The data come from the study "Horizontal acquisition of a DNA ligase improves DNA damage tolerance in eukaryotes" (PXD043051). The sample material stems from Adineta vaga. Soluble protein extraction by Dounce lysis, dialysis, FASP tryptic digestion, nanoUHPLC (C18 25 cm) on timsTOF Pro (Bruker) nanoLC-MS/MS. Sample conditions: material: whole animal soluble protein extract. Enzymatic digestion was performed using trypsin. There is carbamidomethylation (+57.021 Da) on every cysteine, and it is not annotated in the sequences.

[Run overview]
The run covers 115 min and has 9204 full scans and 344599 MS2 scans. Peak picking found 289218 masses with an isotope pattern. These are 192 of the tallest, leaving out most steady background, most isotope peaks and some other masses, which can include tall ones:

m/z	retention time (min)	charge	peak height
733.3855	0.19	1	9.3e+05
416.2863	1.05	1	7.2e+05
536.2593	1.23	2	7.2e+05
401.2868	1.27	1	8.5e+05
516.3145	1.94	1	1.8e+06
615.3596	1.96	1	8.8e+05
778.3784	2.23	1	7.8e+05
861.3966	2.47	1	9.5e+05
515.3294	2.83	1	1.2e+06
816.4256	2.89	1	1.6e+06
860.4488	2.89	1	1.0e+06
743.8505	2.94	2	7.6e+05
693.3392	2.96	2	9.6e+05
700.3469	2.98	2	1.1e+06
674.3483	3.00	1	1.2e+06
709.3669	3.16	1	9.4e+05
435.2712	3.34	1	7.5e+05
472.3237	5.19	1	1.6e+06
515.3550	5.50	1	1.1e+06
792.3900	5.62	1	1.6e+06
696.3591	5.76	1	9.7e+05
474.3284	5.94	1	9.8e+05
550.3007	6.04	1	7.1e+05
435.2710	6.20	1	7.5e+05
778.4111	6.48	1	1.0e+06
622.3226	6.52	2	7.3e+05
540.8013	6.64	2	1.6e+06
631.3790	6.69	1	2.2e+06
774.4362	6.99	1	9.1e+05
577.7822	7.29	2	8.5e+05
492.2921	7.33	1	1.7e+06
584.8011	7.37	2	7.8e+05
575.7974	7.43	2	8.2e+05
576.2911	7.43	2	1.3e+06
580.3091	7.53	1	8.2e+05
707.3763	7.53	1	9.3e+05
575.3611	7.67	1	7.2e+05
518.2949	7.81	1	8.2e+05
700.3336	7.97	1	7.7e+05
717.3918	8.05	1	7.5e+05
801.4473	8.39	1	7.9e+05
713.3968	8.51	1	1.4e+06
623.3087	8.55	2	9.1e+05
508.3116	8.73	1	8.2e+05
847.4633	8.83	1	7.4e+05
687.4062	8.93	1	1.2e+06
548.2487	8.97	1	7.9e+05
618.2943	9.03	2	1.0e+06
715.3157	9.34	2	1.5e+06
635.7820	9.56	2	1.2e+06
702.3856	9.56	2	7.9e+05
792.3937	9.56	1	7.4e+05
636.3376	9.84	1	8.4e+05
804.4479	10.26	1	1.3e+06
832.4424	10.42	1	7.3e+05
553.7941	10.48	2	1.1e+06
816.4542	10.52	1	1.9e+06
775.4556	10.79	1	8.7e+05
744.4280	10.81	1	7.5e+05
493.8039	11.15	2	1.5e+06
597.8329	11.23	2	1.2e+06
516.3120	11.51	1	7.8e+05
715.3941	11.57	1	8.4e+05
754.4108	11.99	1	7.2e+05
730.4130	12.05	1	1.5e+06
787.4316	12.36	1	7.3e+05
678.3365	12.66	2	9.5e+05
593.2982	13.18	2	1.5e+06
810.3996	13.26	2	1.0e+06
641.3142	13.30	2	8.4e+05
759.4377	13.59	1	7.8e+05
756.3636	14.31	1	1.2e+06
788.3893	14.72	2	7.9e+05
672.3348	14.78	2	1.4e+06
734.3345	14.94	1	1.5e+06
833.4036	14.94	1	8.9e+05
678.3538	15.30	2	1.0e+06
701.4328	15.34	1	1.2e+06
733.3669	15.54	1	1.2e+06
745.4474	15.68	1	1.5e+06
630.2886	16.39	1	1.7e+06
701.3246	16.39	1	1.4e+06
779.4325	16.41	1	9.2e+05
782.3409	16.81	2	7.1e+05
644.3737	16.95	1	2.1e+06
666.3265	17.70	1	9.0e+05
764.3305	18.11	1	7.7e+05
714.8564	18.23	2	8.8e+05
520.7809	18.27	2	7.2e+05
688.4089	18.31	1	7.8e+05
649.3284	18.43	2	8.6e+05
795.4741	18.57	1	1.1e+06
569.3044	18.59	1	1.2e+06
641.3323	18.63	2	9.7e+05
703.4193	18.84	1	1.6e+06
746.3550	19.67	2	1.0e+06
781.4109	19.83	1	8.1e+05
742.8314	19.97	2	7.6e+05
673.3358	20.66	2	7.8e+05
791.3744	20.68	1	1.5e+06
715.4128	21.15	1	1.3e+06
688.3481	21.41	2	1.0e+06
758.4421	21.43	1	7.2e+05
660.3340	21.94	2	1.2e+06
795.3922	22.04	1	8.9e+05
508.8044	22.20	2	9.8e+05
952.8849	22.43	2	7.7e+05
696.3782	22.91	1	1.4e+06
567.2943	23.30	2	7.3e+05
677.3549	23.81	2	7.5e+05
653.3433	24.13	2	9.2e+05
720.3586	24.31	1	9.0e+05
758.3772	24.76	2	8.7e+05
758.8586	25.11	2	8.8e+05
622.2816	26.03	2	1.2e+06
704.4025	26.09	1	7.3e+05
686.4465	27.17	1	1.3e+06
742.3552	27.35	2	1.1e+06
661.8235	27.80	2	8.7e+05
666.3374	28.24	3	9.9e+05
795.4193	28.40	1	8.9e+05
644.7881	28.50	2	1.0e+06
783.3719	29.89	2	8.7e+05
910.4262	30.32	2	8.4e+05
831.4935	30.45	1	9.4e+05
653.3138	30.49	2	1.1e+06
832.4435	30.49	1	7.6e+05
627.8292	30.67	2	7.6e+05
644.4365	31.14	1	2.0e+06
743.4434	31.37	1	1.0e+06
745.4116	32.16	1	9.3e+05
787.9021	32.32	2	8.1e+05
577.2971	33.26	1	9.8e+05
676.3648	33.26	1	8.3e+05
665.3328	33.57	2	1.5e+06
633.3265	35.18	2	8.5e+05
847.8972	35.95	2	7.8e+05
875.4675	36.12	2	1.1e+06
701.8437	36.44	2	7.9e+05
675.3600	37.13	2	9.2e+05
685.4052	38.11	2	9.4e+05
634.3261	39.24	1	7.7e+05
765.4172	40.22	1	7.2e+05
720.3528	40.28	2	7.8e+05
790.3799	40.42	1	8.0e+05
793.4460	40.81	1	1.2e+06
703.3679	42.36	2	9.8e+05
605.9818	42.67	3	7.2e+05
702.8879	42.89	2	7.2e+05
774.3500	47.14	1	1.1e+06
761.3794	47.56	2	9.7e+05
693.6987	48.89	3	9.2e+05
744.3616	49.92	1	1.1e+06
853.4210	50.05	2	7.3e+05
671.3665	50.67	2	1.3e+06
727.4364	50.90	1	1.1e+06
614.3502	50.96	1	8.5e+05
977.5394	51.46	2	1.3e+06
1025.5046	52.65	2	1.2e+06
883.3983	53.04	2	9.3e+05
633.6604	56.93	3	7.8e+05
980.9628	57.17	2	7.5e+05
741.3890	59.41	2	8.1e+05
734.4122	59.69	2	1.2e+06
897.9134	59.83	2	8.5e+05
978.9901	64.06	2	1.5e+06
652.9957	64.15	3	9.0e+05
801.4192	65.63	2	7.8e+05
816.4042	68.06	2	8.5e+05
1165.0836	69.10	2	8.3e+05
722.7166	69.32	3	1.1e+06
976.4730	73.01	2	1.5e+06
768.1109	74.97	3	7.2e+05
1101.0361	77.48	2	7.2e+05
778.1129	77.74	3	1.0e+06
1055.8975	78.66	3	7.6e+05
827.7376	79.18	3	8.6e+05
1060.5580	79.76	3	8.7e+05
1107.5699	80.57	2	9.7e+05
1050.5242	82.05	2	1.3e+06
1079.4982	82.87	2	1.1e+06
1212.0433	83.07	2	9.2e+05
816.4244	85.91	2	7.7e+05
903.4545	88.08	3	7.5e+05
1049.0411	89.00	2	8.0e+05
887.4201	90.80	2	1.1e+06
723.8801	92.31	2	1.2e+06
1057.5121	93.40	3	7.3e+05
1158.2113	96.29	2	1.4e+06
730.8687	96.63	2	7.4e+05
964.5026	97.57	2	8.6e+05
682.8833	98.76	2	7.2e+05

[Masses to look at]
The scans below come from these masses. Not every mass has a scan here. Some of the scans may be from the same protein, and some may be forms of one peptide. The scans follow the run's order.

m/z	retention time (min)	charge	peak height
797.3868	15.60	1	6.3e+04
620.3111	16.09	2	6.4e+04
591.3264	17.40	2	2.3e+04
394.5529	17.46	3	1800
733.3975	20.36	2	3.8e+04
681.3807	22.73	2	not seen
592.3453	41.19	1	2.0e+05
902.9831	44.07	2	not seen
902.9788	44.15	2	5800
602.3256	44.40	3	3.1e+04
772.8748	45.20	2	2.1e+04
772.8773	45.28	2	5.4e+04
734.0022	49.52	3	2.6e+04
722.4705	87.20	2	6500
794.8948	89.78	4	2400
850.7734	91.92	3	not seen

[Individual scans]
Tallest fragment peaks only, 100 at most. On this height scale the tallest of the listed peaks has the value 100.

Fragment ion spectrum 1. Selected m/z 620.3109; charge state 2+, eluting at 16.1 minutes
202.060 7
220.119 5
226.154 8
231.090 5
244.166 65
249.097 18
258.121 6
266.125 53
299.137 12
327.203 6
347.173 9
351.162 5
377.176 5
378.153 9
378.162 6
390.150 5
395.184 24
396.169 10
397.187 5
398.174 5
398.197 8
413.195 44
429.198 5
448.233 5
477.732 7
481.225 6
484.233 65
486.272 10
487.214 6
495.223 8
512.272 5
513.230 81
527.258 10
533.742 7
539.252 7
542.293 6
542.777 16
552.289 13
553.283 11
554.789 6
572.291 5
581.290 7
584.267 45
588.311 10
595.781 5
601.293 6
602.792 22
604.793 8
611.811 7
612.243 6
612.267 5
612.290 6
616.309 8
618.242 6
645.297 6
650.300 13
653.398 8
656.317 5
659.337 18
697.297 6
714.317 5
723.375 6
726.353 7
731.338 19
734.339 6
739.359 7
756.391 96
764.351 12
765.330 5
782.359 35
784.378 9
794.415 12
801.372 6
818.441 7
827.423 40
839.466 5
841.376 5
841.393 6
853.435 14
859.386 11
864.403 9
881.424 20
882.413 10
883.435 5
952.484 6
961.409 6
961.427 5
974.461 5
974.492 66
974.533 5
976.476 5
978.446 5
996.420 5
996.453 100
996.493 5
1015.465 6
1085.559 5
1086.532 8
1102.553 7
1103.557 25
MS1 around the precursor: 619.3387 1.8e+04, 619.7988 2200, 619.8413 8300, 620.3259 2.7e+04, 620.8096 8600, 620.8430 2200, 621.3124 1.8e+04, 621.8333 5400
Matches:
1. HQFAPSNVDPK (confident, 99%)
From: a variant or close relative of Class II aldolase/adducin N-terminal domain-containing protein (IZO911_LOCUS40332, A0A815LUC0, Adineta steineri)
Peaks accounted for: 226.15: y(2)-18 | 244.17: y(2) | 249.10: b(2)-17 | 266.13: b(2) | 299.14: int(PSN) | 347.17: int(QFA) | 395.18: b(3)-18 | 396.17: b(3)-17 | 413.20: b(3) | 484.23: b(4) | 513.23: int(PSNVD) | 542.78: y(10)-18^2 | 581.29: b(5) | 650.30: b(6)-18 | 659.34: y(6) | 739.36: y(7)-17 | 756.39: y(7) | 764.35: b(7)-18 | 765.33: b(7)-17 | 782.36: b(7) | 827.42: y(8) | 853.44: a(8) | 864.40: b(8)-17 | 881.42: b(8) | 974.49: y(9) | 978.45: b(9)-18 | 996.45: b(9) | 1102.55: y(10)

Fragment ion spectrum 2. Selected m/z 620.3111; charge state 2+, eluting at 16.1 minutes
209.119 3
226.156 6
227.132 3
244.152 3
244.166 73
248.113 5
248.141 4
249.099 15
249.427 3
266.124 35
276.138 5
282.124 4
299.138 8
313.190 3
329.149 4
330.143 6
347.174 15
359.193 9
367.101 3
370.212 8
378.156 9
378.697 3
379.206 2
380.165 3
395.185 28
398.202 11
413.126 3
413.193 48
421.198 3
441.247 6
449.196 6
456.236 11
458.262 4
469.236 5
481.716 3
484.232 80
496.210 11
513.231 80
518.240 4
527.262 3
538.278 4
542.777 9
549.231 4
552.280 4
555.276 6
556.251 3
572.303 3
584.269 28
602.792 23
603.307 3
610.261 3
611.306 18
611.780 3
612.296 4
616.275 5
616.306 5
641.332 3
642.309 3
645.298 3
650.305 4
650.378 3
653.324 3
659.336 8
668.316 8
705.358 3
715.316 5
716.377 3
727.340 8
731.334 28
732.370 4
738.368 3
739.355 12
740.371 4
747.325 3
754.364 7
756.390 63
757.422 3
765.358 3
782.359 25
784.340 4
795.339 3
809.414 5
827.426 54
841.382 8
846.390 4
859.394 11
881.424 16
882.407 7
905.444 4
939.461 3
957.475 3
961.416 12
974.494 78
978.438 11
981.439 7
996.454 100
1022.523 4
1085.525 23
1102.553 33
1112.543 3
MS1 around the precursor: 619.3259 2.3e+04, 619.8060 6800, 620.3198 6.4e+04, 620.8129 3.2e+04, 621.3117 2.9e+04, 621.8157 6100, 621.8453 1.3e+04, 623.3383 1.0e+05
Same precursor as scan 1 and at about the same time. Shared peaks include that scan's b(8), b(9), y(2), y(6), y(7), y(8), y(9) and y(10).
Matches:
1. HQFAPSNVDPK (confident, 99%)
From: a variant or close relative of Class II aldolase/adducin N-terminal domain-containing protein (IZO911_LOCUS40332, A0A815LUC0, Adineta steineri)
Peaks accounted for: 226.16: y(2)-18 | 244.17: y(2) | 248.11: b(2)-18 | 249.10: b(2)-17 | 266.12: b(2) | 347.17: int(QFA) | 359.19: y(3) | 378.70: y(7)^2 | 395.19: b(3)-18 | 398.20: int(PSNV) | 413.19: b(3) | 456.24: a(4) | 458.26: y(4) | 484.23: b(4) | 513.23: int(PSNVD) | 542.78: y(10)-18^2 | 555.28: y(5)-17 | 572.30: y(5) | 611.31: prec-18^2 | 641.33: y(6)-18 | 642.31: y(6)-17 | 650.31: b(6)-18 | 659.34: y(6) | 668.32: b(6) | 739.36: y(7)-17 | 754.36: a(7) | 756.39: y(7) | 782.36: b(7) | 809.41: y(8)-18 | 827.43: y(8) | 881.42: b(8) | 957.48: y(9)-17 | 974.49: y(9) | 978.44: b(9)-18 | 996.45: b(9) | 1085.53: y(10)-17 | 1102.55: y(10)

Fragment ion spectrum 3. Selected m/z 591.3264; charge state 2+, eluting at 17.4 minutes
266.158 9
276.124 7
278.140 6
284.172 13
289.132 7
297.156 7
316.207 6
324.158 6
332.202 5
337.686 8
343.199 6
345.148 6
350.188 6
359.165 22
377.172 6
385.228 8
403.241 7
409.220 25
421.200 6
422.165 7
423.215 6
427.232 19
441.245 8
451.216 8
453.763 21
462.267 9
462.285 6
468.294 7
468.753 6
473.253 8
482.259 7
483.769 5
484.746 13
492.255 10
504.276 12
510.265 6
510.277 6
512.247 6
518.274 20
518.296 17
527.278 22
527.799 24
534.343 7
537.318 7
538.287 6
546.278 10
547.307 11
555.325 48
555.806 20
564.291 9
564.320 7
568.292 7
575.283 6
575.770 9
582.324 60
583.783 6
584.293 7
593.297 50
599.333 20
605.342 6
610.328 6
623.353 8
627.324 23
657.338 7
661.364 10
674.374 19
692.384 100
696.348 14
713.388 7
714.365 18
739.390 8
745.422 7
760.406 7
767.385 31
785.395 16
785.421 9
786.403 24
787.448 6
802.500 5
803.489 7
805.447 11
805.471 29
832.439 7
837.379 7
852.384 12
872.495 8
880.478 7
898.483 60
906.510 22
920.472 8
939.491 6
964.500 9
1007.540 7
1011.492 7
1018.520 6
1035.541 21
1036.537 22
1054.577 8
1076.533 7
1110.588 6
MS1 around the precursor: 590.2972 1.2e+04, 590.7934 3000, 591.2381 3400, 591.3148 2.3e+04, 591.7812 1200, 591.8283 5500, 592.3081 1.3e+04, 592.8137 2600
Matches:
1. AGFTLHSAIHK (confident, 99%)
From: a variant or close relative of Class II aldolase/adducin N-terminal domain-containing protein (IZO911_LOCUS40332, A0A815LUC0, Adineta steineri)
Peaks accounted for: 284.17: y(2) | 337.69: y(6)-18^2 | 359.17: b(4)-18 | 403.24: y(7)^2 | 409.22: int(LHSA) | 453.76: y(8)^2 | 468.29: y(4) | 518.27: b(10)^2 | 518.30: y(9)-18^2 | 537.32: y(5)-18 | 555.33: y(5) | 555.81: y(10)^2 | 582.32: prec-18^2 | 599.33: a(6) | 627.32: b(6) | 674.37: y(6)-18 | 692.38: y(6) | 696.35: b(7)-18 | 714.37: b(7) | 767.39: b(8)-18 | 785.40: b(8) | 787.45: y(7)-18 | 805.47: y(7) | 880.48: b(9)-18 | 898.48: b(9) | 906.51: y(8) | 1007.54: a(10) | 1035.54: b(10) | 1036.54: b(10) 13C

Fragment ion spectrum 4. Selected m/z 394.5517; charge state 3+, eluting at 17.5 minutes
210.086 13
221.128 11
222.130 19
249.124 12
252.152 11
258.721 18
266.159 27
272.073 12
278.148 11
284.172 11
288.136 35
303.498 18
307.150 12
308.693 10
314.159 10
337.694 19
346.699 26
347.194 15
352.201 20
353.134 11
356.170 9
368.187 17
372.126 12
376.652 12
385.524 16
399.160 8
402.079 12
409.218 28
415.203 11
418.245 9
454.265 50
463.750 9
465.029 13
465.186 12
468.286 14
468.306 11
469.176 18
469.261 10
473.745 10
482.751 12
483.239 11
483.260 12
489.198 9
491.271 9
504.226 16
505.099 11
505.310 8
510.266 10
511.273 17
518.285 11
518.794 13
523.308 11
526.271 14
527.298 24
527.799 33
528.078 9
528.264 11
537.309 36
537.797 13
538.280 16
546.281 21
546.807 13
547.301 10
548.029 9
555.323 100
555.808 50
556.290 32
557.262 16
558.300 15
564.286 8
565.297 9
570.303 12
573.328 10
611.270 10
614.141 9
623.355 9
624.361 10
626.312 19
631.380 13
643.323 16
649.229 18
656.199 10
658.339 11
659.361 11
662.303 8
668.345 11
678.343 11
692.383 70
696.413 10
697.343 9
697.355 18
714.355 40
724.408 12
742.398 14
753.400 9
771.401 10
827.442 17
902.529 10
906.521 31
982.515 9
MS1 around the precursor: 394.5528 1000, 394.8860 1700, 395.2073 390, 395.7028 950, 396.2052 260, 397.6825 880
The same neutral mass as scan 3, in a different charge state and at about the same time. Recurring here: that scan's b(7), y(2), y(4), y(5), y(6), y(8) and y(10)^2.
Matches:
1. AGFTLHSAIHK (confident, 99%)
From: a variant or close relative of Class II aldolase/adducin N-terminal domain-containing protein (IZO911_LOCUS40332, A0A815LUC0, Adineta steineri)
Peaks accounted for: 284.17: y(2) | 337.69: y(6)-18^2 | 346.70: y(6)^2 | 352.20: int(TLH) | 409.22: int(LHSA) | 468.29: y(4) | 518.29: y(9)-18^2 | 527.30: y(9)^2 | 537.31: y(5)-18 | 546.81: y(10)-18^2 | 547.30: y(10)-17^2 | 555.32: y(5) | 555.81: y(10)^2 | 692.38: y(6) | 714.36: b(7) | 906.52: y(8)

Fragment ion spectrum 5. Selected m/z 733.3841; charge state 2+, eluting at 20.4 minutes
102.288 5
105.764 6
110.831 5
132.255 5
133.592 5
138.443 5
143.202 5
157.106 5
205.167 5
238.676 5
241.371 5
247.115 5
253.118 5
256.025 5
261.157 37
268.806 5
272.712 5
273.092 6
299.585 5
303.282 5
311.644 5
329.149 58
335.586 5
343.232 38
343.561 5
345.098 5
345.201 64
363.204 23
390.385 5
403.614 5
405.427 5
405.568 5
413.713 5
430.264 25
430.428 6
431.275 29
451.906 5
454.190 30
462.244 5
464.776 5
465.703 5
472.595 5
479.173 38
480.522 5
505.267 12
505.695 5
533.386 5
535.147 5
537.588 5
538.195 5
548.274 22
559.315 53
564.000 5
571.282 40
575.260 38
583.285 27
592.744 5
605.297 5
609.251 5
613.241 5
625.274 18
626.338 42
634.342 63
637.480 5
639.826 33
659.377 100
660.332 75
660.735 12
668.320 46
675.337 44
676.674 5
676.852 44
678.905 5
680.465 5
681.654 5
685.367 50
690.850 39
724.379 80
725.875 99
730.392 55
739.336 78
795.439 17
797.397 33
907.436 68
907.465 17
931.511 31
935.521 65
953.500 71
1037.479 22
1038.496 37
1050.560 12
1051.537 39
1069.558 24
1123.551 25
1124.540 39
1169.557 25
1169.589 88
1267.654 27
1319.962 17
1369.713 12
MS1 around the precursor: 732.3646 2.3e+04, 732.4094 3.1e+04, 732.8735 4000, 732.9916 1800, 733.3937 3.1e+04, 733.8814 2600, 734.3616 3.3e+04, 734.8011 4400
Matches:
1. PTVTNGTHVESPVK (unlikely, 30%)
From: a variant or close relative of Class II aldolase/adducin N-terminal domain-containing protein (IZO911_LOCUS40332, A0A815LUC0, Adineta steineri), if the peptide is right
Peaks accounted for: 343.23: y(3) | 430.26: y(4) | 559.32: y(5) | 634.34: y(12)^2 | 660.33: b(13)^2 | 724.38: prec-18^2 | 795.44: y(7) | 907.47: b(9) | 953.50: y(9) | 1123.55: b(11) | 1267.65: y(12)

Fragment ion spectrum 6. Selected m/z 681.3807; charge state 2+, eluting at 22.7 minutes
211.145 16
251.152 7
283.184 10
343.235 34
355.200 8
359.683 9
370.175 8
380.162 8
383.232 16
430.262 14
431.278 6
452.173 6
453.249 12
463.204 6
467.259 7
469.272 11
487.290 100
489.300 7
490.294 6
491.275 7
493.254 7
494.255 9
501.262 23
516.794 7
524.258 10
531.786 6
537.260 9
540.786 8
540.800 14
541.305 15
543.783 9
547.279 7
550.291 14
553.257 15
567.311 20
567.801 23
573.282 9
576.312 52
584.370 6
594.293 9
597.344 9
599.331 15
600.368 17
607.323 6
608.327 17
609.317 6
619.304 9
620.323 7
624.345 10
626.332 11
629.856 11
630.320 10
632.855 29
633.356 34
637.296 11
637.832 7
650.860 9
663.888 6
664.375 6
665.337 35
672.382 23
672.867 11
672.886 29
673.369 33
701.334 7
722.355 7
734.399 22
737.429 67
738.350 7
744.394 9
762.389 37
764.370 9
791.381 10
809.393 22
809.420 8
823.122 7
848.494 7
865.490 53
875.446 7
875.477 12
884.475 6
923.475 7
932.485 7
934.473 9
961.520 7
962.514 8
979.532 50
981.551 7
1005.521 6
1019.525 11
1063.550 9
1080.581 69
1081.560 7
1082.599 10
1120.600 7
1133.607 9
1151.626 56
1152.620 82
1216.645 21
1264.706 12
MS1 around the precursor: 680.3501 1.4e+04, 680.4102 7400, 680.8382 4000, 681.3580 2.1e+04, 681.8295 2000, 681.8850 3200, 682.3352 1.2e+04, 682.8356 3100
Matches:
1. PIATNGAHIGSPVK (confident, 99%)
From: a variant or close relative of Class II aldolase/adducin N-terminal domain-containing protein (IZO911_LOCUS40332, A0A815LUC0, Adineta steineri)
Peaks accounted for: 211.15: b(2) | 251.15: int(HI) | 343.24: y(3) | 355.20: int(IGSP) | 383.23: b(4) | 430.26: y(4) | 469.27: y(5)-18 | 487.29: y(5) | 501.26: b(11)-18^2 | 531.79: y(11)-18^2 | 537.26: b(6)-17 | 540.80: y(11)^2 | 541.31: y(11)^2 13C | 550.29: b(12)-17^2 | 567.31: y(12)-18^2 | 567.80: y(12)-17^2 | 576.31: y(12)^2 | 599.33: b(13)-18^2 | 600.37: y(6) | 607.32: b(7)-18 | 608.33: b(13)^2 | 624.35: y(13)-17^2 | 632.86: y(13)^2 | 633.36: y(13)^2 13C | 672.38: prec-18^2 | 672.87: prec-17^2 | 672.89: prec-18^2 13C | 734.40: a(8) | 737.43: y(7) | 762.39: b(8) | 865.49: y(9) | 875.48: b(9) | 932.49: b(10) | 961.52: y(10)-18 | 962.51: y(10)-17 | 979.53: y(10) | 1019.53: b(11) | 1063.55: y(11)-17 | 1080.58: y(11) | 1133.61: y(12)-18 | 1151.63: y(12) | 1264.71: y(13)

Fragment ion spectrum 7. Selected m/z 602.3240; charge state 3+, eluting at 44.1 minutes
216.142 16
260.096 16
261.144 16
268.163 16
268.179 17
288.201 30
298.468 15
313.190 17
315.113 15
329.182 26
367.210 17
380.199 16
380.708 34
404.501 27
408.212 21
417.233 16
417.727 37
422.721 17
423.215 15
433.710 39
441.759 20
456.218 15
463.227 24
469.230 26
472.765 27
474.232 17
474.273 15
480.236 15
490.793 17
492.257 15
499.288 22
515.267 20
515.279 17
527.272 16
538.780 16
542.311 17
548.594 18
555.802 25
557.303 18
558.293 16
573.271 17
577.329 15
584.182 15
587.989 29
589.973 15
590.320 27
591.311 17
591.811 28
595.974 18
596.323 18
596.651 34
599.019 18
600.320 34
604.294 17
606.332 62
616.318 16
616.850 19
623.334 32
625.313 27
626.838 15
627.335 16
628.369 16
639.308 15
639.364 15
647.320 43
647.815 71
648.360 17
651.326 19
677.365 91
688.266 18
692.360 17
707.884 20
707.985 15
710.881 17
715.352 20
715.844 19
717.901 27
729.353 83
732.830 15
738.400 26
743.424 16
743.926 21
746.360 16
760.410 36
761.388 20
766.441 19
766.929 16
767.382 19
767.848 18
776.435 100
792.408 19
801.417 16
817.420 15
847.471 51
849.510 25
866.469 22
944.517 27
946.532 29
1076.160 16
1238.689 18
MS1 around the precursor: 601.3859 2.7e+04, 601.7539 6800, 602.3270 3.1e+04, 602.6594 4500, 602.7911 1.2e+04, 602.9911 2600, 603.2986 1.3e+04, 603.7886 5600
Matches:
1. CIVHLHTPAVAAVSAMK (probable, 90%)
From: a variant or close relative of Class II aldolase/adducin N-terminal domain-containing protein (IZO911_LOCUS40332, A0A815LUC0, Adineta steineri)
Peaks accounted for: 268.16: int(PAV) | 313.19: int(AVAA) | 329.18: int(AAVS) | 472.77: y(10)^2 | 515.27: b(9)^2 | 555.80: b(10)-18^2 | 591.31: b(11)-18^2 | 591.81: y(12)^2 | 596.32: prec-18^3 | 596.65: prec-17^3 | 600.32: b(11)^2 | 606.33: y(6) | 623.33: b(5) | 626.84: b(12)-18^2 | 627.34: b(12)-18^2 13C | 639.36: y(13)-18^2 | 648.36: y(13)^2 | 677.37: y(7) | 707.88: y(14)-18^2 | 776.44: y(8) | 847.47: y(9) | 944.52: y(10)

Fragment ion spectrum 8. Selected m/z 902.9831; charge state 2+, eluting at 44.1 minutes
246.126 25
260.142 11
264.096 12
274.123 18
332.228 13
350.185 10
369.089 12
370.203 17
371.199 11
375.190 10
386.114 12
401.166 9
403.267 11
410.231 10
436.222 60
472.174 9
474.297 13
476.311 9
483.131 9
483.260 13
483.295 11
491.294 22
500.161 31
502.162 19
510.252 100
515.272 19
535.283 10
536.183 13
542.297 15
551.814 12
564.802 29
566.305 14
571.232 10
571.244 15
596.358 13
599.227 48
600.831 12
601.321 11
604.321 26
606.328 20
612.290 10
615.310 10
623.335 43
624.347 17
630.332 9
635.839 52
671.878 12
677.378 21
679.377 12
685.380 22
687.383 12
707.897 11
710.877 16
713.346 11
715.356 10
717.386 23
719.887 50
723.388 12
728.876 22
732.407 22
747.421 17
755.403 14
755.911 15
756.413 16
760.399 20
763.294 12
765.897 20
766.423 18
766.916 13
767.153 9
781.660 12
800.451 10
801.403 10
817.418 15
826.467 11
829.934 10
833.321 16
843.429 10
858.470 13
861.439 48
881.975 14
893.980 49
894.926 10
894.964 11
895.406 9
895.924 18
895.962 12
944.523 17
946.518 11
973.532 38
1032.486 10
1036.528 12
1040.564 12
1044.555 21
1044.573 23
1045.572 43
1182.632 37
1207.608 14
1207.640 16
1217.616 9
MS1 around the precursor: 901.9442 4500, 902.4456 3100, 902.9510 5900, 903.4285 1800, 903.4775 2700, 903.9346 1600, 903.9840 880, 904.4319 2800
Same neutral mass as scan 7, in a different charge state and at about the same time. Recurring here: that scan's b(5), b(9)^2, y(6) and y(10).
Matches:
1. CIVHLHTPAVAAVSAMK (confident, 99%)
From: a variant or close relative of Class II aldolase/adducin N-terminal domain-containing protein (IZO911_LOCUS40332, A0A815LUC0, Adineta steineri)
Peaks accounted for: 246.13: a(2) | 260.14: y(2)-18 | 274.12: b(2) | 436.22: y(4) | 510.25: b(4) | 515.27: b(9)^2 | 535.28: y(5) | 564.80: b(10)^2 | 606.33: y(6) | 623.34: b(5) | 635.84: b(12)^2 | 685.38: b(13)^2 | 707.90: y(14)-18^2 | 719.89: b(14)-18^2 | 755.40: b(15)-18^2 | 755.91: b(15)-18^2 13C | 756.41: b(15)-18^2 13C2 | 760.40: b(6) | 766.42: y(15)^2 | 829.93: b(16)^2 | 843.43: b(7)-18 | 861.44: b(7) | 893.98: prec-18^2 | 944.52: y(10) | 1045.57: y(11) | 1182.63: y(12)

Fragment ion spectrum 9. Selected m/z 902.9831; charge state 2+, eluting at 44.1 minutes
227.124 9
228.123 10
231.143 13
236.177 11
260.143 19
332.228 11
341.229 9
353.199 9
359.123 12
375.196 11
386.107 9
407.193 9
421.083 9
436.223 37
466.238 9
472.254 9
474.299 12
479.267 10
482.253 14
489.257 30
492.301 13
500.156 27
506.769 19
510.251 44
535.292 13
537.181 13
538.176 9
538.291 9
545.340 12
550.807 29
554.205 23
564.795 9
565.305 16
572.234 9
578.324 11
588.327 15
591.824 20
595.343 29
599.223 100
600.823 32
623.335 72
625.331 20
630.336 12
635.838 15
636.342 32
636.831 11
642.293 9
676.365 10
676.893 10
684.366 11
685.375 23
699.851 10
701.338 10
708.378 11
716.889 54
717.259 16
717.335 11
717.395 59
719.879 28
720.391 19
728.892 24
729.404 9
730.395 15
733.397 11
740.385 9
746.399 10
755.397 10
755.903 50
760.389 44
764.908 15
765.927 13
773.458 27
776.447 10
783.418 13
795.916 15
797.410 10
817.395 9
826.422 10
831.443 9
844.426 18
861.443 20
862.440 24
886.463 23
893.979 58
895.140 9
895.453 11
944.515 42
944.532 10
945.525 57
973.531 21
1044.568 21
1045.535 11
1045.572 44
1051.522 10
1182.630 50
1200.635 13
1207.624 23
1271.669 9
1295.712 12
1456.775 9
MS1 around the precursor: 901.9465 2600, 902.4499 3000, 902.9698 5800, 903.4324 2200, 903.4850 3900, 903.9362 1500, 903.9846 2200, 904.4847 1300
Same precursor as scan 8 and at about the same time. Shared peaks include scan 8's b(10)^2, b(12)^2, b(13)^2, y(4), y(5), y(10), y(11) and y(12).
Matches:
1. CIVHLHTPAVAAVSAMK (confident, 99%)
From: a variant or close relative of Class II aldolase/adducin N-terminal domain-containing protein (IZO911_LOCUS40332, A0A815LUC0, Adineta steineri)
Peaks accounted for: 260.14: y(2)-18 | 436.22: y(4) | 482.25: a(4) | 489.26: int(HLHT) | 510.25: b(4) | 535.29: y(5) | 564.80: b(10)^2 | 588.33: y(6)-18 | 591.82: y(12)^2 | 595.34: a(5) | 623.34: b(5) | 635.84: b(12)^2 | 676.37: b(13)-18^2 | 685.38: b(13)^2 | 708.38: y(14)-17^2 | 716.89: y(14)^2 | 717.40: y(14)^2 13C | 719.88: b(14)-18^2 | 728.89: b(14)^2 | 755.40: b(15)-18^2 | 760.39: b(6) | 861.44: b(7) | 893.98: prec-18^2 | 944.52: y(10) | 1045.57: y(11) | 1182.63: y(12) | 1295.71: y(13) | 1456.78: b(14)

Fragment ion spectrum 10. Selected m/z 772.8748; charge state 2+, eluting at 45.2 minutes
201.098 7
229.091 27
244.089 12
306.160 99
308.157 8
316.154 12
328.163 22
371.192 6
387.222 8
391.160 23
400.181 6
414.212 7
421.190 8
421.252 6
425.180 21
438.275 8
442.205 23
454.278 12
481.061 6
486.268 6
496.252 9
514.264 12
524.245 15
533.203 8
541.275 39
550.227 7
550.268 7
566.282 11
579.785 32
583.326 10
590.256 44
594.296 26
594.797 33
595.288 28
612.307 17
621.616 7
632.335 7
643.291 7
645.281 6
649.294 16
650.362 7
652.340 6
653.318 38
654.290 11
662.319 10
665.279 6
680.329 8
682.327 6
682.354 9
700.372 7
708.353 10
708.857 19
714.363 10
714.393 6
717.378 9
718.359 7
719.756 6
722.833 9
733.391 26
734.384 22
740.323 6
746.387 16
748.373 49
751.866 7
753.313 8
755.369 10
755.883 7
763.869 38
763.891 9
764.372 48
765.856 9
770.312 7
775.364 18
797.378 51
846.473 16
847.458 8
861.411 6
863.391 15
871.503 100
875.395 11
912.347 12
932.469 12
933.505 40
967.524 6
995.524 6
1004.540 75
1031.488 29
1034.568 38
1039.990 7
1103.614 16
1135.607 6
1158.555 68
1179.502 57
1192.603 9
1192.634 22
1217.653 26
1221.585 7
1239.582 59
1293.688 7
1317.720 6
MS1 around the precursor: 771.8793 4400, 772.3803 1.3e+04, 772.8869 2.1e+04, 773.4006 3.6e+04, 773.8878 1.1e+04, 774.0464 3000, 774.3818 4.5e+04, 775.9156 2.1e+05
Matches:
1. ELDRPADVVEDMR (confident, 99%)
From: a variant or close relative of Class II aldolase/adducin N-terminal domain-containing protein (IZO911_LOCUS40332, A0A815LUC0, Adineta steineri)
Peaks accounted for: 306.16: y(2) | 421.19: y(3) | 486.27: a(4) | 496.25: b(4)-18 | 514.26: b(4) | 533.20: y(4)-17 | 550.23: y(4) | 594.30: y(10)^2 | 594.80: y(10)^2 13C | 643.29: y(11)-17^2 | 649.29: y(5) | 682.35: b(6) | 708.35: y(12)^2 | 748.37: y(6) | 763.87: prec-18^2 | 764.37: prec-17^2 | 797.38: b(7) | 863.39: y(7) | 967.52: a(9) | 995.52: b(9) | 1031.49: y(9) | 1221.59: b(11)-18 | 1239.58: b(11)

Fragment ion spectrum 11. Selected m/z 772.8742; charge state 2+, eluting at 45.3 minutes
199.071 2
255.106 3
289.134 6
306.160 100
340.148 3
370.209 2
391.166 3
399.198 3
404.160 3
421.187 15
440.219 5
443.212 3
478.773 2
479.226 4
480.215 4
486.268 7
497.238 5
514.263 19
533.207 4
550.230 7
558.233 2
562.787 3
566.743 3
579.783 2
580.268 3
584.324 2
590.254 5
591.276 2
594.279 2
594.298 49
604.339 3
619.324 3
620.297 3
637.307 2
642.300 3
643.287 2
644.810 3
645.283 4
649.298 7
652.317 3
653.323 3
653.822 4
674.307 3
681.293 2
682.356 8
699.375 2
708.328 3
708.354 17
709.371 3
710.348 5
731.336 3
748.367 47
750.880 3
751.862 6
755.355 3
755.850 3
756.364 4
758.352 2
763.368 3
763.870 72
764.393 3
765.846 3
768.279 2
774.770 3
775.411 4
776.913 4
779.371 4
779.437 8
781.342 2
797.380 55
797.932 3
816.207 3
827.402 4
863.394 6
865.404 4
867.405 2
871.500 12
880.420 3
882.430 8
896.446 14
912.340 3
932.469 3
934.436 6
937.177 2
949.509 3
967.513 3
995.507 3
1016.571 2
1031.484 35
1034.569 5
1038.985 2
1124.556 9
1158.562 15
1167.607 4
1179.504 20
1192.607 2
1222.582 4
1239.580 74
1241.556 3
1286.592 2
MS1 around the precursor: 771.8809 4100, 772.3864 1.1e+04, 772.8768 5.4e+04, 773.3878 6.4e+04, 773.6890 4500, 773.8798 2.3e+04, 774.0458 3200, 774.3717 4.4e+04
The same precursor as scan 10 and at about the same time. Recurring here: that scan's y(3), y(4), y(5), y(6), y(7), y(9), y(10)^2 and y(12)^2.
Matches:
1. ELDRPADVVEDMR (confident, 99%)
From: a variant or close relative of Class II aldolase/adducin N-terminal domain-containing protein (IZO911_LOCUS40332, A0A815LUC0, Adineta steineri)
Peaks accounted for: 289.13: y(2)-17 | 306.16: y(2) | 340.15: b(3)-18 | 399.20: b(7)^2 | 404.16: y(3)-17 | 421.19: y(3) | 440.22: b(8)-17^2 | 443.21: int(DVVE) | 486.27: a(4) | 497.24: b(4)-17 | 514.26: b(4) | 533.21: y(4)-17 | 550.23: y(4) | 562.79: b(10)^2 | 594.30: y(10)^2 | 620.30: b(11)^2 | 649.30: y(5) | 682.36: b(6) | 708.35: y(12)^2 | 731.34: y(6)-17 | 748.37: y(6) | 763.87: prec-18^2 | 779.37: b(7)-18 | 797.38: b(7) | 863.39: y(7) | 896.45: b(8) | 934.44: y(8) | 995.51: b(9) | 1031.48: y(9) | 1124.56: b(10) | 1239.58: b(11)

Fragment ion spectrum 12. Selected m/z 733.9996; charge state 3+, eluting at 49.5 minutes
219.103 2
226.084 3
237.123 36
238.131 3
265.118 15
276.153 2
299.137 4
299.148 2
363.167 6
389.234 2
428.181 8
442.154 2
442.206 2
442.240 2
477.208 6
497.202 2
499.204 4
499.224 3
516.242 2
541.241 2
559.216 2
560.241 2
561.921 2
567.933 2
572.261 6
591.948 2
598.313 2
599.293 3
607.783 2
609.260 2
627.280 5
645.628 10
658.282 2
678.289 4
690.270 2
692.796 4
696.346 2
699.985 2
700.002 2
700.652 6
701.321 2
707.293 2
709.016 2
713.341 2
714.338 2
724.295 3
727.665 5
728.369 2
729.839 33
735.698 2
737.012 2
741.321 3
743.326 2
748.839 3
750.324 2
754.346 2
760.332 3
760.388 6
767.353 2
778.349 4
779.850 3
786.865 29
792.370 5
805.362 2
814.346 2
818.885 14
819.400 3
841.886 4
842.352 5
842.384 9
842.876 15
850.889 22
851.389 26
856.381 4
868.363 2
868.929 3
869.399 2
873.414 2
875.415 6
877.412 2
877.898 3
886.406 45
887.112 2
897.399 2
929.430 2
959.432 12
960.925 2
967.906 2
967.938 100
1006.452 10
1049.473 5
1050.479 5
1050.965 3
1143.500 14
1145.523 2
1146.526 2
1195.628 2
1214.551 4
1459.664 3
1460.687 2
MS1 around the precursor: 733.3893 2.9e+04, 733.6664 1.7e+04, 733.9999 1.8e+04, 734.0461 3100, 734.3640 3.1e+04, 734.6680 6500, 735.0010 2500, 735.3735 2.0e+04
Matches:
1. TYYAQNPFAHMDDQEIEK (unlikely, 35%)
From: a variant or close relative of Class II aldolase/adducin N-terminal domain-containing protein (IZO911_LOCUS40332, A0A815LUC0, Adineta steineri), if the peptide is right
Peaks accounted for: 237.12: a(2) | 265.12: b(2) | 276.15: y(2) | 363.17: int(YAQ) | 389.23: y(3) | 428.18: b(3) | 477.21: int(YAQN) | 499.22: b(4) | 609.26: b(5)-18 | 627.28: b(5) | 724.30: b(6)-17 | 741.32: b(6) | 778.35: y(13)-18^2 | 842.38: y(14)-18^2 | 842.88: y(14)-17^2 | 851.39: y(14)^2 | 877.90: y(15)-18^2 | 959.43: y(16)-18^2 | 1459.66: y(12)

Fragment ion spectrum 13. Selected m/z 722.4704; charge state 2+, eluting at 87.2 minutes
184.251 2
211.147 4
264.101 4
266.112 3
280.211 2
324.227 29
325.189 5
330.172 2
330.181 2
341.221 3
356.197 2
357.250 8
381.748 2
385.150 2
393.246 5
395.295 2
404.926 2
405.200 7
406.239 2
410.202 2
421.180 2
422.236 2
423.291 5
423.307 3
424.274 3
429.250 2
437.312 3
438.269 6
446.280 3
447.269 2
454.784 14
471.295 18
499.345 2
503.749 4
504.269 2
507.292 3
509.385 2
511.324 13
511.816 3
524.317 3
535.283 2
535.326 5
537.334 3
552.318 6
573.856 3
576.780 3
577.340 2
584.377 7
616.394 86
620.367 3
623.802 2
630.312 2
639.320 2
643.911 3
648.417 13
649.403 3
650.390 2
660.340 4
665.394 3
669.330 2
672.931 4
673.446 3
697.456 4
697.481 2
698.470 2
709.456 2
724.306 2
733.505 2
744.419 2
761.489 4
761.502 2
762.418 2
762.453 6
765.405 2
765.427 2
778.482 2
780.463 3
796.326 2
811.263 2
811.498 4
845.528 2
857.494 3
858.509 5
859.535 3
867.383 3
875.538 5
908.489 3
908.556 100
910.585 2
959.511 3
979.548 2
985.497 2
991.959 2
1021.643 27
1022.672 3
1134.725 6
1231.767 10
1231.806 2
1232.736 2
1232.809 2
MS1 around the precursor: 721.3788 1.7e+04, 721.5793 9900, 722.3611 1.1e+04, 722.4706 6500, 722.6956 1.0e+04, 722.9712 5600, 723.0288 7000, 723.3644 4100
Matches:
1. VIPILPNLINPIK (possible, 50%)
2. VIPLLPNLINPIK (possible, 50%)
I/L variants: identical fragment masses.
From: PACRG-like protein (EDS130_LOCUS39878, A0A815Q029, Adineta ricciae)
Peaks accounted for (top candidate): 324.23: int(IPI) | 325.19: int(LPN) | 341.22: int(NLI) | 357.25: y(3) | 423.29: b(4) | 437.31: int(IPIL) | 438.27: int(ILPN) | 454.78: y(8)^2 | 471.30: y(4) | 511.32: y(9)^2 | 535.33: int(PILPN) | 552.32: int(PNLIN) | 584.38: y(5) | 616.39: y(11)^2 | 672.93: y(12)^2 | 697.46: y(6) | 811.50: y(7) | 908.56: y(8) | 1021.64: y(9) | 1134.73: y(10) | 1231.77: y(11)

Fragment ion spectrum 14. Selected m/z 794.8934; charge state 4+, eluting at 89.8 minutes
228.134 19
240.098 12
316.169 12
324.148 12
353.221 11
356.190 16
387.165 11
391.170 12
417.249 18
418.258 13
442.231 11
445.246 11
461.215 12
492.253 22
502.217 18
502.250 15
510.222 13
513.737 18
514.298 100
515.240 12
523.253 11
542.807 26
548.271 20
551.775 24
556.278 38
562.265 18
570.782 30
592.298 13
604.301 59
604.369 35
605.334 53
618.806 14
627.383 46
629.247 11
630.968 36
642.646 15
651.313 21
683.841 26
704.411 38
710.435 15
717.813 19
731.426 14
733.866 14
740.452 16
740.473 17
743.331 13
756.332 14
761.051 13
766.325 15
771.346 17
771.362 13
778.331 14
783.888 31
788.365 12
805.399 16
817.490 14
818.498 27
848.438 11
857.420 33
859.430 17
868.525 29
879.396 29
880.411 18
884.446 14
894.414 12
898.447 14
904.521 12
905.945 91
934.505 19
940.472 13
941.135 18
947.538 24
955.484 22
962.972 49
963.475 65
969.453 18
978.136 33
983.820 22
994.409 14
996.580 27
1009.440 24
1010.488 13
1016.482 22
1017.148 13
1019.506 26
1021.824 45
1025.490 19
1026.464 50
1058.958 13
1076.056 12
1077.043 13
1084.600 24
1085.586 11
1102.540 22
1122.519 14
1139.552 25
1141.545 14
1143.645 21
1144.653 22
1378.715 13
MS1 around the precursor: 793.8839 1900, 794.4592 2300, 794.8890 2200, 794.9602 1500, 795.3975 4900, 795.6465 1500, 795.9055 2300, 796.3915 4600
Matches: no reliable match

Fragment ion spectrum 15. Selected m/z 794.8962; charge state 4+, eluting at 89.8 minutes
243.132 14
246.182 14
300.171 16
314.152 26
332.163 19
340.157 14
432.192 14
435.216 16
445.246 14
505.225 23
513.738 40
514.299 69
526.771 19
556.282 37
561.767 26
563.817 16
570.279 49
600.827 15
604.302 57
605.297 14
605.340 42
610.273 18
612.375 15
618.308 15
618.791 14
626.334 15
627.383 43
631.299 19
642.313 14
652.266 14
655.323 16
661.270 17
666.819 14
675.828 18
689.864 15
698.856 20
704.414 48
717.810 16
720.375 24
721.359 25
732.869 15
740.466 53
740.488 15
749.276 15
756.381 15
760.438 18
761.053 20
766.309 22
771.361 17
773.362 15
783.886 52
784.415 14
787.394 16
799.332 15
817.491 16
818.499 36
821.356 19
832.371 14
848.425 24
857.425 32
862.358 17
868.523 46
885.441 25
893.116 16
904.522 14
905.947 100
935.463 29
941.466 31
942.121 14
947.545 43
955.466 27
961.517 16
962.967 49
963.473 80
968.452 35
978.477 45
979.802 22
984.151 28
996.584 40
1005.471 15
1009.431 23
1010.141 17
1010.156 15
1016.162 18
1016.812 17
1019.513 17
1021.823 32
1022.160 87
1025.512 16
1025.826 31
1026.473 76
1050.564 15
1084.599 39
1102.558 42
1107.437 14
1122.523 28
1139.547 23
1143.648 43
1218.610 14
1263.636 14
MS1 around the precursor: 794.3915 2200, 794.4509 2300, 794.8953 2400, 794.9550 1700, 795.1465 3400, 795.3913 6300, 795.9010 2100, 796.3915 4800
Matches:
1. VNQEQE[Methyl]HFLINPFGMMYHE[Methyl]VTGSTLVK (unlikely, 15%)
2. VNQE[Methyl]QEHFLINPFGMMYHE[Methyl]VTGSTLVK (unlikely, 15%)
The site of the modification is ambiguous.
From: a variant or close relative of Class II aldolase/adducin N-terminal domain-containing protein (IZO911_LOCUS40332, A0A815LUC0, Adineta steineri), if the peptide is right
Peaks accounted for (top candidate): 246.18: y(2) | 505.23: b(8)-17^2 | 513.74: b(8)^2 | 561.77: b(9)-17^2 | 570.28: b(9)^2 | 604.30: y(16)^3 | 618.31: b(10)-17^2 | 642.31: y(17)^3 | 689.86: y(12)^2 | 783.89: y(14)^2 | 848.43: y(15)-18^2 | 857.43: y(15)^2 | 862.36: b(7)-17 | 905.95: y(16)^2 | 947.55: y(9) | 962.97: y(17)^2 | 963.47: y(17)^2 13C | 1009.43: b(8)-17 | 1019.51: y(18)^2 | 1026.47: b(8) | 1084.60: y(10) | 1122.52: b(9)-17 | 1139.55: b(9)

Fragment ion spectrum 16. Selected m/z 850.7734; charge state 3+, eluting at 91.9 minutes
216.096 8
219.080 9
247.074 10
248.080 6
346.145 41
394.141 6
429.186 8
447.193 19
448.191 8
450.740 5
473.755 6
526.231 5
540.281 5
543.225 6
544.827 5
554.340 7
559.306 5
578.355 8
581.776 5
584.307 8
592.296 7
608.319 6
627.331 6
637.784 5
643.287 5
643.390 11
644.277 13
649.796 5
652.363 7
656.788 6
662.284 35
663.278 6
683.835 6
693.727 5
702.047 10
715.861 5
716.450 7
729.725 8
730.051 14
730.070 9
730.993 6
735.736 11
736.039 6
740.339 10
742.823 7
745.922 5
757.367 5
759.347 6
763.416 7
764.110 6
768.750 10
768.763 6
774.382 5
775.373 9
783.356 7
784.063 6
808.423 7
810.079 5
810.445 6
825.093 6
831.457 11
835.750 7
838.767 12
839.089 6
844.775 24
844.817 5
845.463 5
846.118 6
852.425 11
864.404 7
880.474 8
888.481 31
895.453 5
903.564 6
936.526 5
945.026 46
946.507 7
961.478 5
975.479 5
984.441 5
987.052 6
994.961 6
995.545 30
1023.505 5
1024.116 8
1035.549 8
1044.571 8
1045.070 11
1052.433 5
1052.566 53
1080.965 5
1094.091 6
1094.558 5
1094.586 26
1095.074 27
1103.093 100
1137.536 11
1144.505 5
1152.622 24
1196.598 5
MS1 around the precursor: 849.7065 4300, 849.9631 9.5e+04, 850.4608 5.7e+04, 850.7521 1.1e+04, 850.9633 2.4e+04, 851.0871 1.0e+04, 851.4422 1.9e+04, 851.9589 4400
Matches: unassigned

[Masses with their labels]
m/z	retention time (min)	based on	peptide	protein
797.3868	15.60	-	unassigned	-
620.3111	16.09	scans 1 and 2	HQFAPSNVDPK	a variant or close relative of Class II aldolase/adducin N-terminal domain-containing protein (A0A815LUC0)
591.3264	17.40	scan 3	AGFTLHSAIHK	a variant or close relative of Class II aldolase/adducin N-terminal domain-containing protein (A0A815LUC0)
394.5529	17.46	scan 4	AGFTLHSAIHK	a variant or close relative of Class II aldolase/adducin N-terminal domain-containing protein (A0A815LUC0)
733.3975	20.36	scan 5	PTVTNGTHVESPVK (only a guess)	a variant or close relative of Class II aldolase/adducin N-terminal domain-containing protein (A0A815LUC0), if the peptide is right
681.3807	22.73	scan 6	PIATNGAHIGSPVK	a variant or close relative of Class II aldolase/adducin N-terminal domain-containing protein (A0A815LUC0)
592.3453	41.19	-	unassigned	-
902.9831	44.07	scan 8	CIVHLHTPAVAAVSAMK	a variant or close relative of Class II aldolase/adducin N-terminal domain-containing protein (A0A815LUC0)
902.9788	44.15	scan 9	CIVHLHTPAVAAVSAMK	a variant or close relative of Class II aldolase/adducin N-terminal domain-containing protein (A0A815LUC0)
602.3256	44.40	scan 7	CIVHLHTPAVAAVSAMK	a variant or close relative of Class II aldolase/adducin N-terminal domain-containing protein (A0A815LUC0)
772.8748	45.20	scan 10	ELDRPADVVEDMR	a variant or close relative of Class II aldolase/adducin N-terminal domain-containing protein (A0A815LUC0)
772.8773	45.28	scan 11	ELDRPADVVEDMR	a variant or close relative of Class II aldolase/adducin N-terminal domain-containing protein (A0A815LUC0)
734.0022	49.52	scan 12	TYYAQNPFAHMDDQEIEK (only a guess)	a variant or close relative of Class II aldolase/adducin N-terminal domain-containing protein (A0A815LUC0), if the peptide is right
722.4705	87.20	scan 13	VIPILPNLINPIK (I or L uncertain)	PACRG-like protein (A0A815Q029)
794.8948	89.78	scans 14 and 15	VNQEQE[Methyl]HFLINPFGMMYHE[Methyl]VTGSTLVK (only a guess)	a variant or close relative of Class II aldolase/adducin N-terminal domain-containing protein (A0A815LUC0), if the peptide is right
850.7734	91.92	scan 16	unassigned	-

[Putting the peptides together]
- Scans 1, 2, 3, 4, 6, 7, 8, 9, 10 and 11: 5 peptides of Class II aldolase/adducin N-terminal domain-containing protein (IZO911_LOCUS40332, A0A815LUC0, Adineta steineri) or of its close relatives. Scans 5, 12 and 15 may belong here too.